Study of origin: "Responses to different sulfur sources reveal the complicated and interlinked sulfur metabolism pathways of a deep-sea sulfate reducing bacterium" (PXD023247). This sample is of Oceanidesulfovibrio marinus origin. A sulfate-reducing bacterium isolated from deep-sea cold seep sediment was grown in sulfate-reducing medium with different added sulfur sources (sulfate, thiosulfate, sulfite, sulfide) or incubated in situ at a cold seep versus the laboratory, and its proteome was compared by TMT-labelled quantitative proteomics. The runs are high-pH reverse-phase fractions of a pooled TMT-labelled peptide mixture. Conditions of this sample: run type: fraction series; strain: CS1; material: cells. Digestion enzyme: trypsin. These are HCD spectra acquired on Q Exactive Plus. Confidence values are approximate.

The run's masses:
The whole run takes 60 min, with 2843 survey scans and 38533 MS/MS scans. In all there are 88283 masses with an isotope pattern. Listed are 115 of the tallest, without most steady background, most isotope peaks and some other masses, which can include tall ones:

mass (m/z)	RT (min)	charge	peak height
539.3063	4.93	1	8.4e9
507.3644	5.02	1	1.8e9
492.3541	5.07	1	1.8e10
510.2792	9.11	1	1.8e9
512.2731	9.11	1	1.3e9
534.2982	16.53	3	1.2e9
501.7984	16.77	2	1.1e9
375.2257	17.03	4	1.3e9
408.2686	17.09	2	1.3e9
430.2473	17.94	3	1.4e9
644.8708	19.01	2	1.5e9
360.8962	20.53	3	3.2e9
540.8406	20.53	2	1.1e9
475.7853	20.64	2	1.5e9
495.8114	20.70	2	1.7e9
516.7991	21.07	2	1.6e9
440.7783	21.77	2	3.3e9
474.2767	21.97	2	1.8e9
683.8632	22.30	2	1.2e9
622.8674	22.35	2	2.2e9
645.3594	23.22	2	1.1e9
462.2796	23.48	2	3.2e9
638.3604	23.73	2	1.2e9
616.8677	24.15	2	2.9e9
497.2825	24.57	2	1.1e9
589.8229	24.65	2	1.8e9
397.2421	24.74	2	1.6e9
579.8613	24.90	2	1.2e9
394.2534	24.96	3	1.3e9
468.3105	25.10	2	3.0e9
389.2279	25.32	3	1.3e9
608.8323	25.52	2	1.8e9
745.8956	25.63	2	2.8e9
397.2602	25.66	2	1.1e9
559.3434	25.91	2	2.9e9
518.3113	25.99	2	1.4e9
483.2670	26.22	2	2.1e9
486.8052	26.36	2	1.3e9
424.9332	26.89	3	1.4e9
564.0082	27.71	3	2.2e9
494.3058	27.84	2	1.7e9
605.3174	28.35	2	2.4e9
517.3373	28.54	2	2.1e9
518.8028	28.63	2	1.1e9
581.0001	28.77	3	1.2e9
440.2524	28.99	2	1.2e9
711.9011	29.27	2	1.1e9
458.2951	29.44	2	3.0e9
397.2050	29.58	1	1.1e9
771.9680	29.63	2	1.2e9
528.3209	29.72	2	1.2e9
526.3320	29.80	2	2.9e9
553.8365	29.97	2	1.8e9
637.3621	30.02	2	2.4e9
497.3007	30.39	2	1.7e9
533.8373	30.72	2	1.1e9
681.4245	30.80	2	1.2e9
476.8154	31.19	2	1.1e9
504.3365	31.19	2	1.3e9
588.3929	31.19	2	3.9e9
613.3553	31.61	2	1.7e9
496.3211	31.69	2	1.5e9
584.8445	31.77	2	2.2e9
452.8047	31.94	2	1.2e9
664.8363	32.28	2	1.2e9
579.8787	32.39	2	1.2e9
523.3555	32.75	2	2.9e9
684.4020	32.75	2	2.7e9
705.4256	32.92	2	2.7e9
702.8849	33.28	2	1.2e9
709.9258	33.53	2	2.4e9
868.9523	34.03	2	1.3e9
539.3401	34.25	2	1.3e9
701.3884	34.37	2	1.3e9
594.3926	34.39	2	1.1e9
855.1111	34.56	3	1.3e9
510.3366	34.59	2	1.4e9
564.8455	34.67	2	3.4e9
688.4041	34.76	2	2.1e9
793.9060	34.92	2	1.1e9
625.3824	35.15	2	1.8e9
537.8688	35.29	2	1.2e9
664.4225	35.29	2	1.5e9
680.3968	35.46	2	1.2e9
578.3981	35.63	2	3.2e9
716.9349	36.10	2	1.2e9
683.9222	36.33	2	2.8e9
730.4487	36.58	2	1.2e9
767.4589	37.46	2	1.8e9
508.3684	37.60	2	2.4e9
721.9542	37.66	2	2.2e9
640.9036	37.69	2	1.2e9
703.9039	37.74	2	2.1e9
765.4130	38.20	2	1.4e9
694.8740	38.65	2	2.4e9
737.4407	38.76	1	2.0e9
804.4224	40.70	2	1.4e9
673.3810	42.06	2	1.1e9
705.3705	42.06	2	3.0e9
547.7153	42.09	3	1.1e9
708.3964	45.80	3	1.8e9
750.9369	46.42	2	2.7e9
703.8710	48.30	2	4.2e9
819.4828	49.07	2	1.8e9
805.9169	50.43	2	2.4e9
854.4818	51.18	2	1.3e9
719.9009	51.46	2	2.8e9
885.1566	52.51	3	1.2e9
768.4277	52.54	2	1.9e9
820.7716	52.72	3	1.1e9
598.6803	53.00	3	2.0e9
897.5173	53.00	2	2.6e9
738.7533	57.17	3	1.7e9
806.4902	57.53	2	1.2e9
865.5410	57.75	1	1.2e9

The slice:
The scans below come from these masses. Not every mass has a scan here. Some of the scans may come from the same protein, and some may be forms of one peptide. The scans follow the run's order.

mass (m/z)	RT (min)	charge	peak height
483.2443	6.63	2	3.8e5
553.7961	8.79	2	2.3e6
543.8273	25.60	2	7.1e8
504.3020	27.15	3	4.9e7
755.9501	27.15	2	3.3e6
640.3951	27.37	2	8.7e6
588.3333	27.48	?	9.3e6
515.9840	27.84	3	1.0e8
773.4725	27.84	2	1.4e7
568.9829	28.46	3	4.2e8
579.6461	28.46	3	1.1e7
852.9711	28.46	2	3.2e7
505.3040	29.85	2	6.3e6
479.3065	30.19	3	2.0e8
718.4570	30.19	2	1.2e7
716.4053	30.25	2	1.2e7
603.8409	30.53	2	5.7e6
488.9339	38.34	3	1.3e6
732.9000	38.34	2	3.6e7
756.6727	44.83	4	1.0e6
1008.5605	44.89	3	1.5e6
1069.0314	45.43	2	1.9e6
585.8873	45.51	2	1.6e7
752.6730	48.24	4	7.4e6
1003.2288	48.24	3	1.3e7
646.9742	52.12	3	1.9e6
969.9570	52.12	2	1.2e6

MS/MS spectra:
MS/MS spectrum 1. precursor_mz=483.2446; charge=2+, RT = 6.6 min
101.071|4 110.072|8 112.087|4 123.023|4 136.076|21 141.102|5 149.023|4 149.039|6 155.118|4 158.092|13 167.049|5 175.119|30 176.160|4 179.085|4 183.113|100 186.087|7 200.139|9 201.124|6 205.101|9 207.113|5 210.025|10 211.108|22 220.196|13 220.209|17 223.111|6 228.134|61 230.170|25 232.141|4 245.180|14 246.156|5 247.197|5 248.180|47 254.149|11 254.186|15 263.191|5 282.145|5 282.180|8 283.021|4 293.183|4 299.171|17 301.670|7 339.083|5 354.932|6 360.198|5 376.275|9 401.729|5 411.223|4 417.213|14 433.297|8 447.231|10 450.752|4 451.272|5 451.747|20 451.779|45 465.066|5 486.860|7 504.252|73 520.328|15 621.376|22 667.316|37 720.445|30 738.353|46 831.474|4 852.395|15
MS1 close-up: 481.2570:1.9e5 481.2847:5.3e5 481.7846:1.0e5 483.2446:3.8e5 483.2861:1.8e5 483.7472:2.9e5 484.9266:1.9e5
Proposed peptide: LNAYGSNAR, secure
From: UDP-N-acetylmuramate--L-alanine ligase (murC, A0ABX6NFP6)
Marked peaks:
- Imm-R-NH3, 112.087
- Imm-Y, 136.076
- y1-NH3, 158.092
- y1, 175.119
- a2, 200.139
- b2-NH3, 211.108
- b2, 228.134
- y2, 246.156
- b3-NH3, 282.145
- b3, 299.171
- y3, 360.198
- y4, 447.231
- y5, 504.252
- y6, 667.316
- y7, 738.353
- y8, 852.395

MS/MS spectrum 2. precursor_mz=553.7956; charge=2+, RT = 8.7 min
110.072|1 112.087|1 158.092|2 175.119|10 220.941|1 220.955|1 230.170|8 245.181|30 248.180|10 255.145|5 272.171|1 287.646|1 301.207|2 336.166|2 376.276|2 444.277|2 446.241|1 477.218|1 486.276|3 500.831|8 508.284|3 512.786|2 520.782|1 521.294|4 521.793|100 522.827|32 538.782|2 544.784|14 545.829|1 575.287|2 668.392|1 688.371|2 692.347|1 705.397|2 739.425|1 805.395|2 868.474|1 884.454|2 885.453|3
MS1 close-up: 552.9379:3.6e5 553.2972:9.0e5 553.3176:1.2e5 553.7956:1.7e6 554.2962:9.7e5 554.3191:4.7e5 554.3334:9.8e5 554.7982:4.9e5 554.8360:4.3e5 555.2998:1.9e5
Proposed peptide: (tmt)-AM(ox)NVAAER, favoured; else (tmt)-SEELM(ox)PR, outside chance
More than one peptide fits the precursor and some of the fragments.
From: 1-acyl-sn-glycerol-3-phosphate acyltransferase (E8L03_09510, A0ABX6NG83), if the peptide is right
Marked peaks (best match):
- Imm-R-NH3, 112.087
- y1-NH3, 158.092
- y1, 175.119
- intact tag, 230.170
- b1, 301.207
- y4, 446.241
- parent-CH4SO^2, 521.793
- parent-H2O^2, 544.784
- b5-CH4SO, 668.392
- b6-CH4SO, 739.425
- b7-CH4SO, 868.474

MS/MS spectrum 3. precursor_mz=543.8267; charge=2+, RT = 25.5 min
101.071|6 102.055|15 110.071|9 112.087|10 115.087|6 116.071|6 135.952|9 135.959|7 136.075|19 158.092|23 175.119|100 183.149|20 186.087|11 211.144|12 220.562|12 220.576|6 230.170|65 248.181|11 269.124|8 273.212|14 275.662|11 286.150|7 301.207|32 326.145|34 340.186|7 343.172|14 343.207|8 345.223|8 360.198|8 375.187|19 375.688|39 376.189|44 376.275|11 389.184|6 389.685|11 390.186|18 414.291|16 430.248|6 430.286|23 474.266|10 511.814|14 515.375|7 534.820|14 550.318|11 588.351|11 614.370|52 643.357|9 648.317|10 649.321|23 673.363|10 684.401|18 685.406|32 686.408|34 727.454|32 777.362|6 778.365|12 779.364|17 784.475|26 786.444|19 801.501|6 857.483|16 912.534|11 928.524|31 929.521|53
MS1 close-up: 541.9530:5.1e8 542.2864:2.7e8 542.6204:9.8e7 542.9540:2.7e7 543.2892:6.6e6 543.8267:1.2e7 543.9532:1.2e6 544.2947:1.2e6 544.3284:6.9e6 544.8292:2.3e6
Proposed peptide: (tmt)-ALEALGQR, probable
From: HEAT repeat domain-containing protein (DQK91_12870, A0A6P1ZFV3)
Marked peaks:
- Imm-Q, 101.071
- Imm-E, 102.055
- Imm-R-NH3, 112.087
- y1-NH3, 158.092
- y1, 175.119
- intact tag, 230.170
- a1, 273.212
- y2-NH3, 286.150
- b1, 301.207
- y3-NH3, 343.172
- y3, 360.198
- b2, 414.291
- parent-H2O^2, 534.820
- b4, 614.370
- y6, 673.363
- b5, 727.454
- b6, 784.475
- y7, 786.444
- b7, 912.534

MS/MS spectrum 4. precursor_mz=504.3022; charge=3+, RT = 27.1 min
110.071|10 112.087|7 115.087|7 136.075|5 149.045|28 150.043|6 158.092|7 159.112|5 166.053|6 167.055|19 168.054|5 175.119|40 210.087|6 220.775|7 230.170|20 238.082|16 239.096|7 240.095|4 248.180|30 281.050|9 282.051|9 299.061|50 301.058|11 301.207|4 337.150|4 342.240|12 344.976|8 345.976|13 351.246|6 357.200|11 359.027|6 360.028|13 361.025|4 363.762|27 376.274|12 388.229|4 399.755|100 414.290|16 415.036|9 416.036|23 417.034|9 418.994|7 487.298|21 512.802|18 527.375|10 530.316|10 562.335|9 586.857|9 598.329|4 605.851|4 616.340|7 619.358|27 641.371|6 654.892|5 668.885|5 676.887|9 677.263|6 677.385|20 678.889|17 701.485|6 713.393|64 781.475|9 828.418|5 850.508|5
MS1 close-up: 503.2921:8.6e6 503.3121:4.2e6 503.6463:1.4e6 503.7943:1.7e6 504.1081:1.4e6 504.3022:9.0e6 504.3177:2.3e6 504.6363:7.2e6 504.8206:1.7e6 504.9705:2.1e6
Proposed peptide: (tmt)-ALLRDPEVNVR, secure
From: HEAT repeat domain-containing protein (DQK91_12870, A0A6P1ZFV3)
Marked peaks:
- Imm-R-NH3, 112.087
- y1-NH3, 158.092
- y1, 175.119
- intact tag, 230.170
- b1, 301.207
- b4^2, 342.240
- y6^2, 357.200
- y3, 388.229
- b5^2, 399.755
- b2, 414.290
- y4, 487.298
- b7^2, 512.802
- b3, 527.375
- b8^2, 562.335
- y5-H2O, 598.329
- y10^2, 605.851
- y5, 616.340
- b9^2, 619.358
- b10^2, 668.885
- y6, 713.393
- b5-NH3, 781.475
- y7, 828.418

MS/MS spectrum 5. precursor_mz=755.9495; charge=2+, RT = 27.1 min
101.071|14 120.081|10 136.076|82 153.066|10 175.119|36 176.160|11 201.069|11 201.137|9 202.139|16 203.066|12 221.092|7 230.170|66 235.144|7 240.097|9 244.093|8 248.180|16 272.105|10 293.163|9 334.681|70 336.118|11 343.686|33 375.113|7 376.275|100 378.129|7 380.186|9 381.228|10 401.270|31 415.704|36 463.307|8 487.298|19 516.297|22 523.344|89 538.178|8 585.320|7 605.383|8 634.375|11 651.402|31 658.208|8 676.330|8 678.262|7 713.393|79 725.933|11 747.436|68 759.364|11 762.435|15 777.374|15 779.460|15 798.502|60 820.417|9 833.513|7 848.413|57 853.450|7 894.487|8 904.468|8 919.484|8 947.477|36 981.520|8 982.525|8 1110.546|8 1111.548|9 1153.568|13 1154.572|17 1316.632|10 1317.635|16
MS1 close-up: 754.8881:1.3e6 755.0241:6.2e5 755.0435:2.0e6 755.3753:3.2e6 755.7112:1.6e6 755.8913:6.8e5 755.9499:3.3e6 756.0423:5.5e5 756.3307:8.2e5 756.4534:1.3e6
Same neutral mass as scan 4, in a different charge state and at about the same time. The peaks in common include scan 4's y1, y4 and y6.
Proposed peptide: (tmt)-ALLRDPEVNVR, probable
From: HEAT repeat domain-containing protein (DQK91_12870, A0A6P1ZFV3)
Marked peaks:
- y1, 175.119
- intact tag, 230.170
- y4, 487.298
- y6, 713.393
- parent-NH3^2, 747.436
- b5, 798.502

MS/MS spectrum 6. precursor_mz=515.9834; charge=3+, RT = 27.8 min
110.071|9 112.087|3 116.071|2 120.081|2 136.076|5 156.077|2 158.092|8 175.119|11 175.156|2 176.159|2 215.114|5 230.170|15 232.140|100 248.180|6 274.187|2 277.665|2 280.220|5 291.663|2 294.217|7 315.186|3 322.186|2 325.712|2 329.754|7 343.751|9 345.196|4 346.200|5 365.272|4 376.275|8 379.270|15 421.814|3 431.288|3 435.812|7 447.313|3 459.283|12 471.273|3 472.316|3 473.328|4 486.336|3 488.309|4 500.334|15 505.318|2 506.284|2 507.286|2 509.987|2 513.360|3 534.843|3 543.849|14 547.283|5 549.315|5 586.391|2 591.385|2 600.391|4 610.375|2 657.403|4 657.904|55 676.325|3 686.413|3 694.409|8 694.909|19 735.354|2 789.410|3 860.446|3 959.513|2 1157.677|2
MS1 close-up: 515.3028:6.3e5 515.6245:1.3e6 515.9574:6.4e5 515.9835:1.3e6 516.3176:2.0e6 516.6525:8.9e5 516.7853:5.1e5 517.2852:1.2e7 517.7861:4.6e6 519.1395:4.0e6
Proposed peptide: (tmt)-K(tmt)VALESLDGR, secure
From: HEAT repeat domain-containing protein (DQK91_12870, A0A6P1ZFV3)
Marked peaks:
- Imm-R-NH3, 112.087
- y1-NH3, 158.092
- y1, 175.119
- y2-NH3, 215.114
- intact tag, 230.170
- y2, 232.140
- b1^2, 294.217
- b2^2, 343.751
- b3^2, 379.270
- b4^2, 435.812
- b5^2, 500.334
- b6-H2O^2, 534.843
- b6^2, 543.849
- y5, 547.283
- b7-H2O^2, 591.385
- b7^2, 600.391
- b8^2, 657.904
- y6, 676.325
- b9^2, 686.413
- y7, 789.410
- y8, 860.446
- y9, 959.513

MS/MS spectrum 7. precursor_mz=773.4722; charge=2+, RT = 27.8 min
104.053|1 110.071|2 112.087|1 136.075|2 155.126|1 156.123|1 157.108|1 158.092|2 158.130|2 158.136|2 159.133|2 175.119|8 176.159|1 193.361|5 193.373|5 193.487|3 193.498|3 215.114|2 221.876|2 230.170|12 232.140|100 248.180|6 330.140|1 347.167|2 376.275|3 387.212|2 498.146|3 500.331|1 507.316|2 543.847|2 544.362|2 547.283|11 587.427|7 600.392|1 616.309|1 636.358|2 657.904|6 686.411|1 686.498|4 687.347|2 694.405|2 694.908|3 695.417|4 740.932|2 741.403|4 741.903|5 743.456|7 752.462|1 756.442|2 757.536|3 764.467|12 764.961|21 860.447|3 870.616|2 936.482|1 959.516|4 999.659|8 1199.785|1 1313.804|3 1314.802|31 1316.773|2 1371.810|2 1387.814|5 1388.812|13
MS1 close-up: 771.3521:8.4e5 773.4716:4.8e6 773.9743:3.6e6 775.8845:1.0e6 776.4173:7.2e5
The same neutral mass as scan 6, in a different charge state and at about the same time. The peaks in common include scan 6's b7^2, b8^2, b9^2, y1, y2, y5, y8 and y9.
Proposed peptide: (tmt)-K(tmt)VALESLDGR, secure
From: HEAT repeat domain-containing protein (DQK91_12870, A0A6P1ZFV3)
Marked peaks:
- Imm-R-NH3, 112.087
- y1-H2O, 157.108
- y1-NH3, 158.092
- y1, 175.119
- y2-NH3, 215.114
- intact tag, 230.170
- y2, 232.140
- y3-NH3, 330.140
- y3, 347.167
- b5^2, 500.331
- b6^2, 543.847
- y5, 547.283
- b1, 587.427
- b7^2, 600.392
- b8^2, 657.904
- b9^2, 686.411
- b2, 686.498
- b3, 757.536
- parent-H2O^2, 764.467
- parent-NH3^2, 764.961
- y8, 860.447
- b4, 870.616
- y9, 959.516
- b5, 999.659
- b7, 1199.785
- b8, 1314.802

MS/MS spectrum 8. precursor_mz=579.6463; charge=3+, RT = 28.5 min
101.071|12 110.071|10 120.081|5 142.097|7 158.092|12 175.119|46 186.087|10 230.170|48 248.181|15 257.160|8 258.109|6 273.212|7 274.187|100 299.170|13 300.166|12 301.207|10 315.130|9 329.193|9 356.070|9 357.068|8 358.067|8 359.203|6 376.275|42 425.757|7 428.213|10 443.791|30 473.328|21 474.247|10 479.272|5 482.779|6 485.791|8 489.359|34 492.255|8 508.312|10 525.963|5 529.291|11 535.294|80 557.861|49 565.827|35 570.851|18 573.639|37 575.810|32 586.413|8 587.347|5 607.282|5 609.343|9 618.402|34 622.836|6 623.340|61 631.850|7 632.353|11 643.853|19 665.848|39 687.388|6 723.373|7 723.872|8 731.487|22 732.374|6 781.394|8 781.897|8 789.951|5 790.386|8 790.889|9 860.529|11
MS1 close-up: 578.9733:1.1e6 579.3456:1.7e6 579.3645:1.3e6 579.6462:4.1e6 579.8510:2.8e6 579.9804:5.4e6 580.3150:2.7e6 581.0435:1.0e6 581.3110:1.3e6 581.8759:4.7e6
Proposed peptide: (tmt)-ALK(tmt)DEDDW(diox)VR, probable
From: HEAT repeat domain-containing protein (DQK91_12870, A0A6P1ZFV3)
Marked peaks:
- y1-NH3, 158.092
- y1, 175.119
- intact tag, 230.170
- y2-NH3, 257.160
- a1, 273.212
- y2, 274.187
- b1, 301.207
- b4^2, 443.791
- y3-H2O, 474.247
- y3, 492.255
- b5^2, 508.312
- b6^2, 565.827
- parent-H2O^3, 573.639
- y4, 607.282
- b7^2, 623.340
- b8-H2O^2, 723.373
- b8-H2O^2 M+1, 723.872
- b8^2, 732.374

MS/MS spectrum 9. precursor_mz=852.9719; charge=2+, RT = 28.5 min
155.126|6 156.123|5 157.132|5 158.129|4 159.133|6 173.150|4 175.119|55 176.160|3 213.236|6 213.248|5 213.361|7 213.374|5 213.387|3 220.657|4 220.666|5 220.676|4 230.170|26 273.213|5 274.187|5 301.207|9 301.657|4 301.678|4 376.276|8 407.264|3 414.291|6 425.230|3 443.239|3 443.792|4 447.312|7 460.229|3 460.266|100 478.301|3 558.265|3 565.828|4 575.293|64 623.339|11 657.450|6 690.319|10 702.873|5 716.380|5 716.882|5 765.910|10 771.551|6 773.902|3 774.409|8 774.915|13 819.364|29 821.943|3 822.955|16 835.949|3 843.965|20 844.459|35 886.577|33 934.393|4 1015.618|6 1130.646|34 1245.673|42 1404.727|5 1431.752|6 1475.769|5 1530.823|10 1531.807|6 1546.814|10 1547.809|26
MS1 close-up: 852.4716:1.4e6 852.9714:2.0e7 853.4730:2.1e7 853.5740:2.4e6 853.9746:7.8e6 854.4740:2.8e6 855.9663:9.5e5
Compared with scan 8, this peptide measures about 31.99 Da lighter. Recurring here: that scan's b1, b6^2, b7^2, y1 and y2. Shifted by that mass, divided by the ion's charge: scan 8's b8^2 to 716.380, y3 to 460.266, y4 to 575.293.
Proposed peptide: (tmt)-ALK(tmt)DEDDWVR, secure
From: HEAT repeat domain-containing protein (DQK91_12870, A0A6P1ZFV3)
Marked peaks:
- y1, 175.119
- intact tag, 230.170
- a1, 273.213
- y2, 274.187
- b1, 301.207
- b2, 414.291
- y3-NH3, 443.239
- y3, 460.266
- y4-NH3, 558.265
- b6^2, 565.828
- y4, 575.293
- b7^2, 623.339
- y5, 690.319
- y9^2, 702.873
- b8^2, 716.380
- b8^2 M+1, 716.882
- b9^2, 765.910
- b3, 771.551
- y6, 819.364
- parent-H2O^2, 843.965
- parent-NH3^2, 844.459
- b4, 886.577
- y7, 934.393
- b5, 1015.618
- b6, 1130.646
- b7, 1245.673
- y9, 1404.727
- b8, 1431.752
- b9, 1530.823

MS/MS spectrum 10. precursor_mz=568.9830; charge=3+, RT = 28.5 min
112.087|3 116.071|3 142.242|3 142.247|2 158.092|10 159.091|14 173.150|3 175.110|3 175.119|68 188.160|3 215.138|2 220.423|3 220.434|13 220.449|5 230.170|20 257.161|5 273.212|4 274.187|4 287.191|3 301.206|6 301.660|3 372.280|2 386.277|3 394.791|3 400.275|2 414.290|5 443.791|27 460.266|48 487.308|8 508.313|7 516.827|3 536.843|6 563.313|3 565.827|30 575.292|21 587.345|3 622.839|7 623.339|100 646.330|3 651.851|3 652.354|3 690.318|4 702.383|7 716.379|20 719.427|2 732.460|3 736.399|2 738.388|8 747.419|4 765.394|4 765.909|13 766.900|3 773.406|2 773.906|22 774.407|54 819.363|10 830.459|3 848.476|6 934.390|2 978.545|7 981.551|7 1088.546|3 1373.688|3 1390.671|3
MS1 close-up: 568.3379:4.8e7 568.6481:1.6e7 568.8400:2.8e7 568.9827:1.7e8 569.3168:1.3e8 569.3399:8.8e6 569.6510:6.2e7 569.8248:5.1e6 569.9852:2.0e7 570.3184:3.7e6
The same neutral mass as scan 9, in a different charge state and at about the same time. The peaks in common include that scan's b9^2, y1, y2, y3, y4, y5, y6 and y7.
Proposed peptide: (tmt)-ALK(tmt)DEDDWVR, secure
From: HEAT repeat domain-containing protein (DQK91_12870, A0A6P1ZFV3)
Marked peaks:
- Imm-R-NH3, 112.087
- y1-NH3, 158.092
- Imm-W, 159.091
- y1, 175.119
- intact tag, 230.170
- y2-NH3, 257.161
- a1, 273.212
- y2, 274.187
- b1, 301.206
- b3^2, 386.277
- b2, 414.290
- b4^2, 443.791
- y3, 460.266
- b5^2, 508.313
- b6^2, 565.827
- y4, 575.292
- b7^2, 623.339
- y8^2, 646.330
- y5, 690.318
- b8^2, 716.379
- b9^2, 765.909
- y6, 819.363
- y7, 934.390

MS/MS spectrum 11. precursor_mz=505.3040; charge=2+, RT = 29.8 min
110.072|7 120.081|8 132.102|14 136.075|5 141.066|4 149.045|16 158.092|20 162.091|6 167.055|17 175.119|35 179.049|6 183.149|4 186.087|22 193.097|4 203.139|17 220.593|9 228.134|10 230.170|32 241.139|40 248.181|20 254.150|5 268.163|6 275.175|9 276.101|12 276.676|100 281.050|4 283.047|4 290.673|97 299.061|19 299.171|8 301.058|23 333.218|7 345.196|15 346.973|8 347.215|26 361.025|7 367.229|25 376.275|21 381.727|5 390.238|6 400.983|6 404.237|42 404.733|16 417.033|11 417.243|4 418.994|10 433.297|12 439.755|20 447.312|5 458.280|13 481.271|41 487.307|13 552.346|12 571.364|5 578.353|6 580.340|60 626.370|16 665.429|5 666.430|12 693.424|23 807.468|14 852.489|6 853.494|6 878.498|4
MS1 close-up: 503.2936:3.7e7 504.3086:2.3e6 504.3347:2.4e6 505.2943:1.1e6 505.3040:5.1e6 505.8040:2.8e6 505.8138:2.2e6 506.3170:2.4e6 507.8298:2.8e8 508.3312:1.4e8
Proposed peptide: (tmt)-HNVLNAL, secure
From: UDP-N-acetylmuramate--L-alanine ligase (murC, A0ABX6NFP6)
Marked peaks:
- Imm-H, 110.072
- y1, 132.102
- y2, 203.139
- intact tag, 230.170
- y3-H2O, 299.171
- b4^2, 347.215
- b1, 367.229
- b5^2, 404.237
- b6^2, 439.755
- b2, 481.271
- a3, 552.346
- b3, 580.340
- a4, 665.429
- b4, 693.424
- b5, 807.468
- b6, 878.498

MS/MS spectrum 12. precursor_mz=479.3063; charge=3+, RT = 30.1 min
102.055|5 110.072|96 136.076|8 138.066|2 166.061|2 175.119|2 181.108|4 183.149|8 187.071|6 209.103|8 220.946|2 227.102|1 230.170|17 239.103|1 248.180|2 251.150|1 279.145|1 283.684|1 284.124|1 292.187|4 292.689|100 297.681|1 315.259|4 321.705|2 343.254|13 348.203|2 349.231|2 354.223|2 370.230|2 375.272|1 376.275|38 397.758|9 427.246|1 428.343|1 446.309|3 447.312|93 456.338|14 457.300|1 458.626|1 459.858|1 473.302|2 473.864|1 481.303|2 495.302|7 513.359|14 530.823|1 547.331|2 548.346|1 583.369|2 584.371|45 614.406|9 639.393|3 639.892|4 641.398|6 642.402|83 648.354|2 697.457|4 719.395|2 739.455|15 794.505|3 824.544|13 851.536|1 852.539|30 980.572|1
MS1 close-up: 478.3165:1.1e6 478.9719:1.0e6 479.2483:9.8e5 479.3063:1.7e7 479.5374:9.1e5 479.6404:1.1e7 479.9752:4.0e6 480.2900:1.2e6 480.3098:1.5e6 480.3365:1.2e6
Proposed peptide: (tmt)-LIGEPIHAK(tmt), secure
From: HEAT repeat domain-containing protein (DQK91_12870, A0A6P1ZFV3)
Marked peaks:
- Imm-E, 102.055
- Imm-H, 110.072
- internal HA-CO, 181.108
- internal GE, 187.071
- internal HA, 209.103
- internal EP, 227.102
- intact tag, 230.170
- internal IH, 251.150
- internal GEP, 284.124
- y3^2, 292.689
- a1, 315.259
- b1, 343.254
- internal PIH, 348.203
- y4^2, 349.231
- y1, 376.275
- y5^2, 397.758
- a2, 428.343
- y2, 447.312
- b2, 456.338
- parent-H2O^3, 473.302
- b7^2, 495.302
- b3, 513.359
- b8^2, 530.823
- y8^2, 547.331
- y3, 584.371
- a4, 614.406
- b4, 642.402
- y4, 697.457
- b5, 739.455
- y5, 794.505
- a6, 824.544
- b6, 852.539
- y7, 980.572

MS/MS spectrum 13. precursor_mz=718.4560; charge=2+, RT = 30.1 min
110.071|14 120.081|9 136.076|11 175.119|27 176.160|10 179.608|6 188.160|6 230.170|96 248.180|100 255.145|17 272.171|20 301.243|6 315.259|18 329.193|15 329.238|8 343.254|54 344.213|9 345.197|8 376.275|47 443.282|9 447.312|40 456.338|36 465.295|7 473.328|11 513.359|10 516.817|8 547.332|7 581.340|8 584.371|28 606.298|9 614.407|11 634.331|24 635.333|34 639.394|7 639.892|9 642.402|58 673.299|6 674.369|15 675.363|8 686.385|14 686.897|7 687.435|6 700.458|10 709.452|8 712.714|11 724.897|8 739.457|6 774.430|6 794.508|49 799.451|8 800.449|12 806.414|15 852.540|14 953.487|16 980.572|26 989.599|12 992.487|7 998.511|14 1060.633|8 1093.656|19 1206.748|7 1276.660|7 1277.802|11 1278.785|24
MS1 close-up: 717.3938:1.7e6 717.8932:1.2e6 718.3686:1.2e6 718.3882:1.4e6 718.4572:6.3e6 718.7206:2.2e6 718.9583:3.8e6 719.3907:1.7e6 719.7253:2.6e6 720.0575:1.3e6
Same neutral mass as scan 12, in a different charge state and at about the same time. Shared peaks include scan 12's b5, b6, y1, y2, y3, y5, y7 and y8^2.
Proposed peptide: (tmt)-LIGEPIHAK(tmt), secure
From: HEAT repeat domain-containing protein (DQK91_12870, A0A6P1ZFV3)
Marked peaks:
- Imm-H, 110.071
- intact tag, 230.170
- a1, 315.259
- b1, 343.254
- y1, 376.275
- y2, 447.312
- b2, 456.338
- b3, 513.359
- y8^2, 547.332
- y3, 584.371
- a4, 614.407
- b4, 642.402
- parent-H2O^2, 709.452
- b5, 739.457
- y5, 794.508
- b6, 852.540
- y7, 980.572
- b7, 989.599
- b8, 1060.633
- y8, 1093.656

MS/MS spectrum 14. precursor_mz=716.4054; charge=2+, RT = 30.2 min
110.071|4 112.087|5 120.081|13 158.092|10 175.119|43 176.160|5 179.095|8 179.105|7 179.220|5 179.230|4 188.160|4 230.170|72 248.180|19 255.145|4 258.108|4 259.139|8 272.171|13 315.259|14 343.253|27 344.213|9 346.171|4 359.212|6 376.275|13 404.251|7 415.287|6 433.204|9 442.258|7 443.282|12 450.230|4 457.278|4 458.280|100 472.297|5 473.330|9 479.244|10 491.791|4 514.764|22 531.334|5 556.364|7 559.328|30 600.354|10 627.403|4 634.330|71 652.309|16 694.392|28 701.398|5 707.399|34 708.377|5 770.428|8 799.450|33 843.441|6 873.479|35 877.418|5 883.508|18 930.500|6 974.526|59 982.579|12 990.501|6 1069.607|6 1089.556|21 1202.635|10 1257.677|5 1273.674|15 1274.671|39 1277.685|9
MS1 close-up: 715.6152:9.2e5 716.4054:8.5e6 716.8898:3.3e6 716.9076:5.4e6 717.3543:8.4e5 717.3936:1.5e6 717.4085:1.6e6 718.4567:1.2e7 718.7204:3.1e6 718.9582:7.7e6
Proposed peptide: (tmt)-LDTPGGLVSSTR, secure
From: Nodulation protein NfeD (DQK91_04155, A0A6P1ZKM7)
Marked peaks:
- Imm-R-NH3, 112.087
- y1-NH3, 158.092
- y1, 175.119
- intact tag, 230.170
- y2-NH3, 259.139
- a1, 315.259
- b1, 343.253
- y3-NH3, 346.171
- y4-NH3, 433.204
- y4, 450.230
- b2, 458.280
- a3, 531.334
- b3, 559.328
- y7-H2O, 701.398
- parent-H2O^2, 707.399
- b6, 770.428
- y9, 873.479
- b7, 883.508
- y10, 974.526
- b8, 982.579
- b9, 1069.607
- y11, 1089.556
- b11, 1257.677
Likely interfering peptide: (tmt)-NVIAGDPAFSGR (2+), giving b2 443.282, b3 556.364, b4 627.403, y6 634.330, b6 799.450, y9 877.418, y10 990.501

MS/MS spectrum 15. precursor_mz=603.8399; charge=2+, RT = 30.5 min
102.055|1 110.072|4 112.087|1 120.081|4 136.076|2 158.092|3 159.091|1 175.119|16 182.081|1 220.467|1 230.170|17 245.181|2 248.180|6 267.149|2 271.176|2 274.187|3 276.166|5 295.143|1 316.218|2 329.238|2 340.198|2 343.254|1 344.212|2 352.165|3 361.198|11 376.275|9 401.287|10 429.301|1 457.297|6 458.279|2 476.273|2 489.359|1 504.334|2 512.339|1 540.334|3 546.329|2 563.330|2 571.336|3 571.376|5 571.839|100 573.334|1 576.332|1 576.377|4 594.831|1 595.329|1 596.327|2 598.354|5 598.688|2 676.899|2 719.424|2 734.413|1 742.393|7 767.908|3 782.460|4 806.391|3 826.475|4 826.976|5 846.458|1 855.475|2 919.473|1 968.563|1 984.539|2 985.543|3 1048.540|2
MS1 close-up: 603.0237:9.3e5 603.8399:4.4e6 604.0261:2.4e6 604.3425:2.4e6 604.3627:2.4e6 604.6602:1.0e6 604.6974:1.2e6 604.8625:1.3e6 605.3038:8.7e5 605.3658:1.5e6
Proposed peptide: (tmt)-NLSM(ox)DILR, secure
From: HEAT repeat domain-containing protein (DQK91_12870, A0A6P1ZFV3)
Marked peaks:
- Imm-R-NH3, 112.087
- y1-NH3, 158.092
- y1, 175.119
- intact tag, 230.170
- y2-NH3, 271.176
- a1, 316.218
- b1, 344.212
- y3, 401.287
- a2, 429.301
- b2, 457.297
- parent-CH4SO^2, 571.839
- parent-H2O^2, 594.831
- parent-NH3^2, 595.329
- b5-CH4SO, 742.393
- b5, 806.391
- b6-CH4SO, 855.475
- b6, 919.473
- b7-CH4SO, 968.563

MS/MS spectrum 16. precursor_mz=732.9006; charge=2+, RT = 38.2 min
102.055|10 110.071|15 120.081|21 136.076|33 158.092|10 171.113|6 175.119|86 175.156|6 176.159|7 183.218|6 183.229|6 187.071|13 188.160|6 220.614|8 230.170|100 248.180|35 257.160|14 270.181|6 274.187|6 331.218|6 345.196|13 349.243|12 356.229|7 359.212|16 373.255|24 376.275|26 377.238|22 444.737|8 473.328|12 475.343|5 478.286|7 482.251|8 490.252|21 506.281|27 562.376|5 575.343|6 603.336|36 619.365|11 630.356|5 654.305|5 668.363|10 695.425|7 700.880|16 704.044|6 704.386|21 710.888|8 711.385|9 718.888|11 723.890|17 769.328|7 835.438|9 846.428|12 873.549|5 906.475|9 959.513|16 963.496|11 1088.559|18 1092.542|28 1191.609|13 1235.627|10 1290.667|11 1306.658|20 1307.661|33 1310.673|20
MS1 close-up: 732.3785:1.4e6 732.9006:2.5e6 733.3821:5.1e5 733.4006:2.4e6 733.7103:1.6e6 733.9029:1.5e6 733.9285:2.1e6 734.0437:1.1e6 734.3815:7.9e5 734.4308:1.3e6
Proposed peptide: (tmt)-FELDTAGEVVR, secure
From: DUF1566 domain-containing protein (E8L03_07880, A0ABX6NE36)
Marked peaks:
- Imm-E, 102.055
- Imm-F, 120.081
- y1-NH3, 158.092
- y1, 175.119
- intact tag, 230.170
- y2-NH3, 257.160
- y2, 274.187
- a1, 349.243
- y3-NH3, 356.229
- y3, 373.255
- b1, 377.238
- a2, 478.286
- b2, 506.281
- b3, 619.365
- y6, 630.356
- parent-H2O^2, 723.890
- b5, 835.438
- y8, 846.428
- b6, 906.475
- y9, 959.513
- b7, 963.496
- y10, 1088.559
- b8, 1092.542
- b9, 1191.609
- b10, 1290.667

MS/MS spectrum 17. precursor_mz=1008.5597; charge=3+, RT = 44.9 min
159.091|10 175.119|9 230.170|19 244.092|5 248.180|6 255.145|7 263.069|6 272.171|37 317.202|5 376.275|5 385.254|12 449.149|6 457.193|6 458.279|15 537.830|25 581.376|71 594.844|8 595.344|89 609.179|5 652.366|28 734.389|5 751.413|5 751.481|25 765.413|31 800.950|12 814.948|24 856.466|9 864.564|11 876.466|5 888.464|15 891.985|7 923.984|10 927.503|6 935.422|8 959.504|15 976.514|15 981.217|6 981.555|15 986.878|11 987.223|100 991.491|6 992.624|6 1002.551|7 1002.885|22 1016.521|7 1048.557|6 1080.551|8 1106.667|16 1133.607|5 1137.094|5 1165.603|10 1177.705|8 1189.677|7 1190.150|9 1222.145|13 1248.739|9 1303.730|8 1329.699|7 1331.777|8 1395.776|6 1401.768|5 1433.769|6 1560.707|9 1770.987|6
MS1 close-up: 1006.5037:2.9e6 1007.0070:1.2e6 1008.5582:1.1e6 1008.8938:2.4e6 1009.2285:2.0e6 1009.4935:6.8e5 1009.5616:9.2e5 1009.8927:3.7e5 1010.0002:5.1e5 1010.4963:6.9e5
Proposed peptide: (tmt)-STAIK(tmt)DDNPEVM(ox)AANQLGIPVIPR, secure
From: UDP-N-acetylmuramate--L-alanine ligase (murC, A0ABX6NFP6)
Marked peaks:
- y1, 175.119
- intact tag, 230.170
- y2-NH3, 255.145
- y2, 272.171
- b1, 317.202
- y3, 385.254
- b6^2, 537.830
- y5, 581.376
- b7^2, 595.344
- b8^2, 652.366
- y7, 751.481
- b10^2, 765.413
- b11^2, 814.948
- y8, 864.564
- b12^2, 888.464
- b13^2, 923.984
- b14^2, 959.504
- parent-CH4SO^3, 987.223
- y9, 992.624
- parent-H2O^3, 1002.551
- parent-NH3^3, 1002.885
- b15^2, 1016.521
- b16^2, 1080.551
- y10, 1106.667
- b17^2, 1137.094
- b18^2, 1165.603
- y11, 1177.705
- b7, 1189.677
- b19^2, 1222.145
- y12, 1248.739
- b8, 1303.730
- y13-CH4SO, 1331.777
- y13, 1395.776
- y17-CH4SO, 1770.987

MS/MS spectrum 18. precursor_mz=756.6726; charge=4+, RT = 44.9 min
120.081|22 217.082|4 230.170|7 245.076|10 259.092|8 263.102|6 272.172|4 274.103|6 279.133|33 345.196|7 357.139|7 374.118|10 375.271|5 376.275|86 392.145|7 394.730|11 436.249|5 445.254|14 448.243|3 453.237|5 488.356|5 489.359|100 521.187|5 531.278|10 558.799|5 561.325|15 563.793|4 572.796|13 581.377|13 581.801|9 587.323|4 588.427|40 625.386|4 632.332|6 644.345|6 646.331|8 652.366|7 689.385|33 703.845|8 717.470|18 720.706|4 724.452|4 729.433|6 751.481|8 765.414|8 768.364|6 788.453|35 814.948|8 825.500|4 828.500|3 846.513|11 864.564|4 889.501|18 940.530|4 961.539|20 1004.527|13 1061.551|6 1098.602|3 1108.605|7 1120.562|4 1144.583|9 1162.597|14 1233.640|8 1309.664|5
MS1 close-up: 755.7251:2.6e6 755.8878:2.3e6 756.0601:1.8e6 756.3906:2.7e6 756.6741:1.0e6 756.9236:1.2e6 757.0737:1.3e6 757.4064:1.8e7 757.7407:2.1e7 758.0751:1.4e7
The same neutral mass as scan 17, in a different charge state and at about the same time. Recurring here: scan 17's b8^2, b10^2, b11^2, y2, y5, y7 and y8.
Proposed peptide: (tmt)-STAIK(tmt)DDNPEVM(ox)AANQLGIPVIPR, probable
From: UDP-N-acetylmuramate--L-alanine ligase (murC, A0ABX6NFP6)
Marked peaks:
- intact tag, 230.170
- y2, 272.172
- y5, 581.377
- b8^2, 652.366
- y7, 751.481
- b10^2, 765.414
- b11^2, 814.948
- y8, 864.564
Likely interfering peptide: (tmt)-M(ox)ALQVTDGTFDEEVLK(tmt) (3+), giving y1 376.275, b2 448.243, y2 489.359, b3 561.325, y3 588.427, b4 689.385, y4 717.470, b5 788.453, y5 846.513, b6 889.501, y6 961.539, b7 1004.527, b8 1061.551, y7 1108.605, b9 1162.597, b10 1309.664

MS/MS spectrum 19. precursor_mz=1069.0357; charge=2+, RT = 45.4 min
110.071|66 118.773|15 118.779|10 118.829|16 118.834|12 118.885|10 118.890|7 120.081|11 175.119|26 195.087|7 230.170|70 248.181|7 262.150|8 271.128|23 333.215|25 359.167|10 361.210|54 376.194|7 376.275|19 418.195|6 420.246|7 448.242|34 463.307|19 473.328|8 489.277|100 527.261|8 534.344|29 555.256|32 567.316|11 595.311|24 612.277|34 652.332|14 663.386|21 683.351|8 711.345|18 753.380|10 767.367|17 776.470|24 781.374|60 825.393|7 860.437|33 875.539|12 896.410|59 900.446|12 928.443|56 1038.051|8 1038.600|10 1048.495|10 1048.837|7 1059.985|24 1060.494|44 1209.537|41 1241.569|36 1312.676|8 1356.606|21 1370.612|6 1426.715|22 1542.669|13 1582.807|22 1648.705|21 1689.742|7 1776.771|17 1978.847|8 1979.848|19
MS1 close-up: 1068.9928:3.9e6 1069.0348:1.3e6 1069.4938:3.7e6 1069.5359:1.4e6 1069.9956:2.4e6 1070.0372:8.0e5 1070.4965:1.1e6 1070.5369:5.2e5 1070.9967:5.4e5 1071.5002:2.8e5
Proposed peptide: no reliable match

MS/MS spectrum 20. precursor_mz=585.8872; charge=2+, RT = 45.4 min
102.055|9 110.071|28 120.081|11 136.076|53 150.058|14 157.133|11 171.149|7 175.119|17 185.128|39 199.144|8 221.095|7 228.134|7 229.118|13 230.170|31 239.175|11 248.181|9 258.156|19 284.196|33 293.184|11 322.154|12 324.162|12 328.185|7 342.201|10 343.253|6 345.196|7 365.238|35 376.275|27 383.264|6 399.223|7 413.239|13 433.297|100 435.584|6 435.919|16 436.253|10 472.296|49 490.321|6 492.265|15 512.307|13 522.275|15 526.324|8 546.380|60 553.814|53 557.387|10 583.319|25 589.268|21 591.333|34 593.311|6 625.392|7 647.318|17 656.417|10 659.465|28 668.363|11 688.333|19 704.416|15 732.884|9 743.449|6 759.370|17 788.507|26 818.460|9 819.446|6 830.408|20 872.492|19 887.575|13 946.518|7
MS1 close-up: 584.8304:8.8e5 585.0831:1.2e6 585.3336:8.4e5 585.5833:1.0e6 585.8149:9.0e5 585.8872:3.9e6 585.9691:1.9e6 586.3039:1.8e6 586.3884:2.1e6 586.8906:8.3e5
Proposed peptide: LAVVEILGK(tmt), secure
From: HEAT repeat domain-containing protein (DQK91_12870, A0A6P1ZFV3)
Marked peaks:
- Imm-E, 102.055
- a2, 157.133
- b2, 185.128
- intact tag, 230.170
- b3, 284.196
- internal VVE, 328.185
- internal VEI, 342.201
- y1, 376.275
- b4, 383.264
- internal AVVE, 399.223
- internal EILG, 413.239
- y2, 433.297
- b5, 512.307
- y3, 546.380
- b6, 625.392
- y4, 659.465
- y5, 788.507
- y6, 887.575

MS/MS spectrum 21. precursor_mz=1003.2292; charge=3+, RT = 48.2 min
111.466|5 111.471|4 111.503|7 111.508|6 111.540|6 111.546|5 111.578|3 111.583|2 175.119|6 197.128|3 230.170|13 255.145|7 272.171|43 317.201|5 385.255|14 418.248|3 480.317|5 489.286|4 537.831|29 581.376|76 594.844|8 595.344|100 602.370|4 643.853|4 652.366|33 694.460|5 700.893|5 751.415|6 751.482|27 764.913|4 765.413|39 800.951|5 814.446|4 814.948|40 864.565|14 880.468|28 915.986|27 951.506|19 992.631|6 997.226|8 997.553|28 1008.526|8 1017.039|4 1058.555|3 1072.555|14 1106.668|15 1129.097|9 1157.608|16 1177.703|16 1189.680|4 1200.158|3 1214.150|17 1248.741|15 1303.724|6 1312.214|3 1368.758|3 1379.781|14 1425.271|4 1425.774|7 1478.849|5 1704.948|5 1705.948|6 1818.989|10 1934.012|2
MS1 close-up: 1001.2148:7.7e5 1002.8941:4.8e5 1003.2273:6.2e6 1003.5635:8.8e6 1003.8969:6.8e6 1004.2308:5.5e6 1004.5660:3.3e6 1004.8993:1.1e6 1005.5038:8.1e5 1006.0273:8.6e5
Relative to scan 17, this peptide measures about 15.99 Da lighter. The peaks in common include scan 17's y3, y5, y7, y8, y9, y10, y11 and y12. Moved by the same mass, divided by the ion's charge: that scan's b12^2 to 880.468, b13^2 to 915.986, b14^2 to 951.506, b15^2 to 1008.526, b16^2 to 1072.555.
Proposed peptide: (tmt)-STAIK(tmt)DDNPEVMAANQLGIPVIPR, secure
From: UDP-N-acetylmuramate--L-alanine ligase (murC, A0ABX6NFP6)
Marked peaks:
- y1, 175.119
- internal PV, 197.128
- intact tag, 230.170
- y2-NH3, 255.145
- y2, 272.171
- b1, 317.201
- y3, 385.255
- b2, 418.248
- b5^2, 480.317
- b3, 489.286
- b6^2, 537.831
- y5, 581.376
- b7^2, 595.344
- b4, 602.370
- b8-NH3^2, 643.853
- b8^2, 652.366
- y6, 694.460
- b9^2, 700.893
- y7, 751.482
- b10^2, 765.413
- b11^2, 814.948
- y8, 864.565
- b12^2, 880.468
- b13^2, 915.986
- b14^2, 951.506
- y9, 992.631
- parent-H2O^3, 997.226
- parent-NH3^3, 997.553
- b15^2, 1008.526
- b16^2, 1072.555
- y10, 1106.668
- b17^2, 1129.097
- b18^2, 1157.608
- y11, 1177.703
- b7, 1189.680
- b19^2, 1214.150
- y12, 1248.741
- b8, 1303.724
- b21^2, 1312.214
- b22^2, 1368.758
- y13, 1379.781
- y14, 1478.849
- y16, 1704.948
- y16 M+1, 1705.948
- y17, 1818.989
- y18, 1934.012

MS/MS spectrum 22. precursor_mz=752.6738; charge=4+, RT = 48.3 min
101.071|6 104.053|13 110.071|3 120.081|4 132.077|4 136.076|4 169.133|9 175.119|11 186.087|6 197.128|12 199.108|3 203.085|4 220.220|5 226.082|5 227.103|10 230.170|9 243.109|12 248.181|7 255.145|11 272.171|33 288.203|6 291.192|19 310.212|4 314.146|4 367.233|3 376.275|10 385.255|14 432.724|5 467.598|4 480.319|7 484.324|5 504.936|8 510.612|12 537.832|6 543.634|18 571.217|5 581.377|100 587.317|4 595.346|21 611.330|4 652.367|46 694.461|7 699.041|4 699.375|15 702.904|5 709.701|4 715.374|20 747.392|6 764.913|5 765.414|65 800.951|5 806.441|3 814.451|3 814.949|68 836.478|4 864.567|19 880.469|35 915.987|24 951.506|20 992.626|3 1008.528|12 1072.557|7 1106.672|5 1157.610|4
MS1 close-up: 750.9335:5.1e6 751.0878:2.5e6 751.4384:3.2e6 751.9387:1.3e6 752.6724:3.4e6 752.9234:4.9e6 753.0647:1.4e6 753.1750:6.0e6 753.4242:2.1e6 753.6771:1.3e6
Same neutral mass as scan 21, at another charge and at about the same time. Shared peaks include scan 21's y1, y2, y3, y5, y6, y8, y9 and y10.
Proposed peptide: (tmt)-STAIK(tmt)DDNPEVMAANQLGIPVIPR, secure
From: UDP-N-acetylmuramate--L-alanine ligase (murC, A0ABX6NFP6)
Marked peaks:
- Imm-Q, 101.071
- Imm-M, 104.053
- internal PV-CO, 169.133
- y1, 175.119
- internal AN, 186.087
- internal PV, 197.128
- internal PE-CO, 199.108
- internal MA, 203.085
- internal PE, 227.103
- intact tag, 230.170
- internal NQ, 243.109
- y2-NH3, 255.145
- y2, 272.171
- y5^2, 291.192
- internal IPV, 310.212
- internal ANQ, 314.146
- internal GIPV, 367.233
- y3, 385.255
- b5^2, 480.319
- y4, 484.324
- b6^2, 537.832
- y5, 581.377
- b7^2, 595.346
- b8^2, 652.367
- y6, 694.461
- b10^2, 765.414
- b11-NH3^2, 806.441
- b11^2, 814.949
- y8, 864.567
- b12^2, 880.469
- b13^2, 915.987
- b14^2, 951.506
- y9, 992.626
- b15^2, 1008.528
- b16^2, 1072.557
- y10, 1106.672
- b18^2, 1157.610

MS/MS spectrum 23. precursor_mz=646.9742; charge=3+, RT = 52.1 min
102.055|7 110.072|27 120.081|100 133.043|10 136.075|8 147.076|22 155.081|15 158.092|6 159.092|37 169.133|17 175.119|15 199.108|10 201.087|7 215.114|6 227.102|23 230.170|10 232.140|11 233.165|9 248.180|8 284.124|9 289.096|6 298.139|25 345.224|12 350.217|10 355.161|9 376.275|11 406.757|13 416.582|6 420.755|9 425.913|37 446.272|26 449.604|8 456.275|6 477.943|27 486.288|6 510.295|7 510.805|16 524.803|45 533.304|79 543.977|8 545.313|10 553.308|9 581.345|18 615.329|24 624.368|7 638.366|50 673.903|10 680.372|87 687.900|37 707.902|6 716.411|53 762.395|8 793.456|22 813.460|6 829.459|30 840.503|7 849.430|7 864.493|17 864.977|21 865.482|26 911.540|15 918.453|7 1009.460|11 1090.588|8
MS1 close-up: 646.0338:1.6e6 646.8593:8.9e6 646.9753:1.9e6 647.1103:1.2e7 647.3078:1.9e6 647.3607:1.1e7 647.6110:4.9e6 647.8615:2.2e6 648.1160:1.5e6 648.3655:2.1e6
Proposed peptide: (tmt)-ANAEFSC(cam)WLC(cam)AGPVAG, probable
From: DUF1566 domain-containing protein (E8L03_07880, A0ABX6NE36)
Marked peaks:
- Imm-E, 102.055
- Imm-F, 120.081
- Imm-C(cam), 133.043
- y2, 147.076
- Imm-W, 159.092
- intact tag, 230.170
- b3, 486.288
- b4, 615.329
- b5, 762.395
- b6, 849.430
- b7, 1009.460

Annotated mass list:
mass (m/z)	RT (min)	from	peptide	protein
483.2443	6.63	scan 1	LNAYGSNAR	murC
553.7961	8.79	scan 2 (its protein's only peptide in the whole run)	(tmt)-AM(ox)NVAAER (uncertain)	1-acyl-sn-glycerol-3-phosphate acyltransferase (A0ABX6NG83), if the peptide is right (rests on one peptide)
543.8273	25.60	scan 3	(tmt)-ALEALGQR	HEAT repeat domain-containing protein (A0A6P1ZFV3)
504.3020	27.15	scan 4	(tmt)-ALLRDPEVNVR	HEAT repeat domain-containing protein (A0A6P1ZFV3)
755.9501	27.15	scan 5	(tmt)-ALLRDPEVNVR	HEAT repeat domain-containing protein (A0A6P1ZFV3)
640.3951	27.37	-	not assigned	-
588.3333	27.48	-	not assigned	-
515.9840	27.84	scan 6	(tmt)-K(tmt)VALESLDGR	HEAT repeat domain-containing protein (A0A6P1ZFV3)
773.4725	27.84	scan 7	(tmt)-K(tmt)VALESLDGR	HEAT repeat domain-containing protein (A0A6P1ZFV3)
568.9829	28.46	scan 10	(tmt)-ALK(tmt)DEDDWVR	HEAT repeat domain-containing protein (A0A6P1ZFV3)
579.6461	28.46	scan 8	(tmt)-ALK(tmt)DEDDW(diox)VR	HEAT repeat domain-containing protein (A0A6P1ZFV3)
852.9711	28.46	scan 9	(tmt)-ALK(tmt)DEDDWVR	HEAT repeat domain-containing protein (A0A6P1ZFV3)
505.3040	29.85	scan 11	(tmt)-HNVLNAL	murC
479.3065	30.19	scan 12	(tmt)-LIGEPIHAK(tmt)	HEAT repeat domain-containing protein (A0A6P1ZFV3)
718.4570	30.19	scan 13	(tmt)-LIGEPIHAK(tmt)	HEAT repeat domain-containing protein (A0A6P1ZFV3)
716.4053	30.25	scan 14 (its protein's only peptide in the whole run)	(tmt)-LDTPGGLVSSTR	Nodulation protein NfeD (A0A6P1ZKM7) (rests on one peptide)
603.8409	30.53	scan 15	(tmt)-NLSM(ox)DILR	HEAT repeat domain-containing protein (A0A6P1ZFV3)
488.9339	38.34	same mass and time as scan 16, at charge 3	(tmt)-FELDTAGEVVR	DUF1566 domain-containing protein (A0ABX6NE36)
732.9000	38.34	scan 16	(tmt)-FELDTAGEVVR	DUF1566 domain-containing protein (A0ABX6NE36)
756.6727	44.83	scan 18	(tmt)-STAIK(tmt)DDNPEVM(ox)AANQLGIPVIPR	murC
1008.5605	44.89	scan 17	(tmt)-STAIK(tmt)DDNPEVM(ox)AANQLGIPVIPR	murC
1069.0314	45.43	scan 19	not assigned	-
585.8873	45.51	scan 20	LAVVEILGK(tmt)	HEAT repeat domain-containing protein (A0A6P1ZFV3)
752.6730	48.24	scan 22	(tmt)-STAIK(tmt)DDNPEVMAANQLGIPVIPR	murC
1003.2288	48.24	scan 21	(tmt)-STAIK(tmt)DDNPEVMAANQLGIPVIPR	murC
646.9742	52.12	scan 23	(tmt)-ANAEFSC(cam)WLC(cam)AGPVAG	DUF1566 domain-containing protein (A0ABX6NE36)
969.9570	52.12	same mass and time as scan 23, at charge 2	(tmt)-ANAEFSC(cam)WLC(cam)AGPVAG	DUF1566 domain-containing protein (A0ABX6NE36)

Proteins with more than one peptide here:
- Scans 1, 11, 17, 18, 21 and 22: 3 peptides of UDP-N-acetylmuramate--L-alanine ligase (murC, A0ABX6NFP6). These scans cover residues 72-95, 143-151 and 277-283 of its 454 residues.
- Scans 3, 4, 5, 6, 7, 8, 9, 10, 12, 13, 15 and 20: 7 peptides of HEAT repeat domain-containing protein (DQK91_12870, A0A6P1ZFV3). These scans cover residues 82-89, 133-143, 350-358, 499-508, 532-540, 553-562 and 565-572 of its 639 residues.
- Scans 16 and 23: 2 peptides of DUF1566 domain-containing protein (E8L03_07880, A0ABX6NE36). These scans cover residues 46-56 and 328-343 of its 343 residues.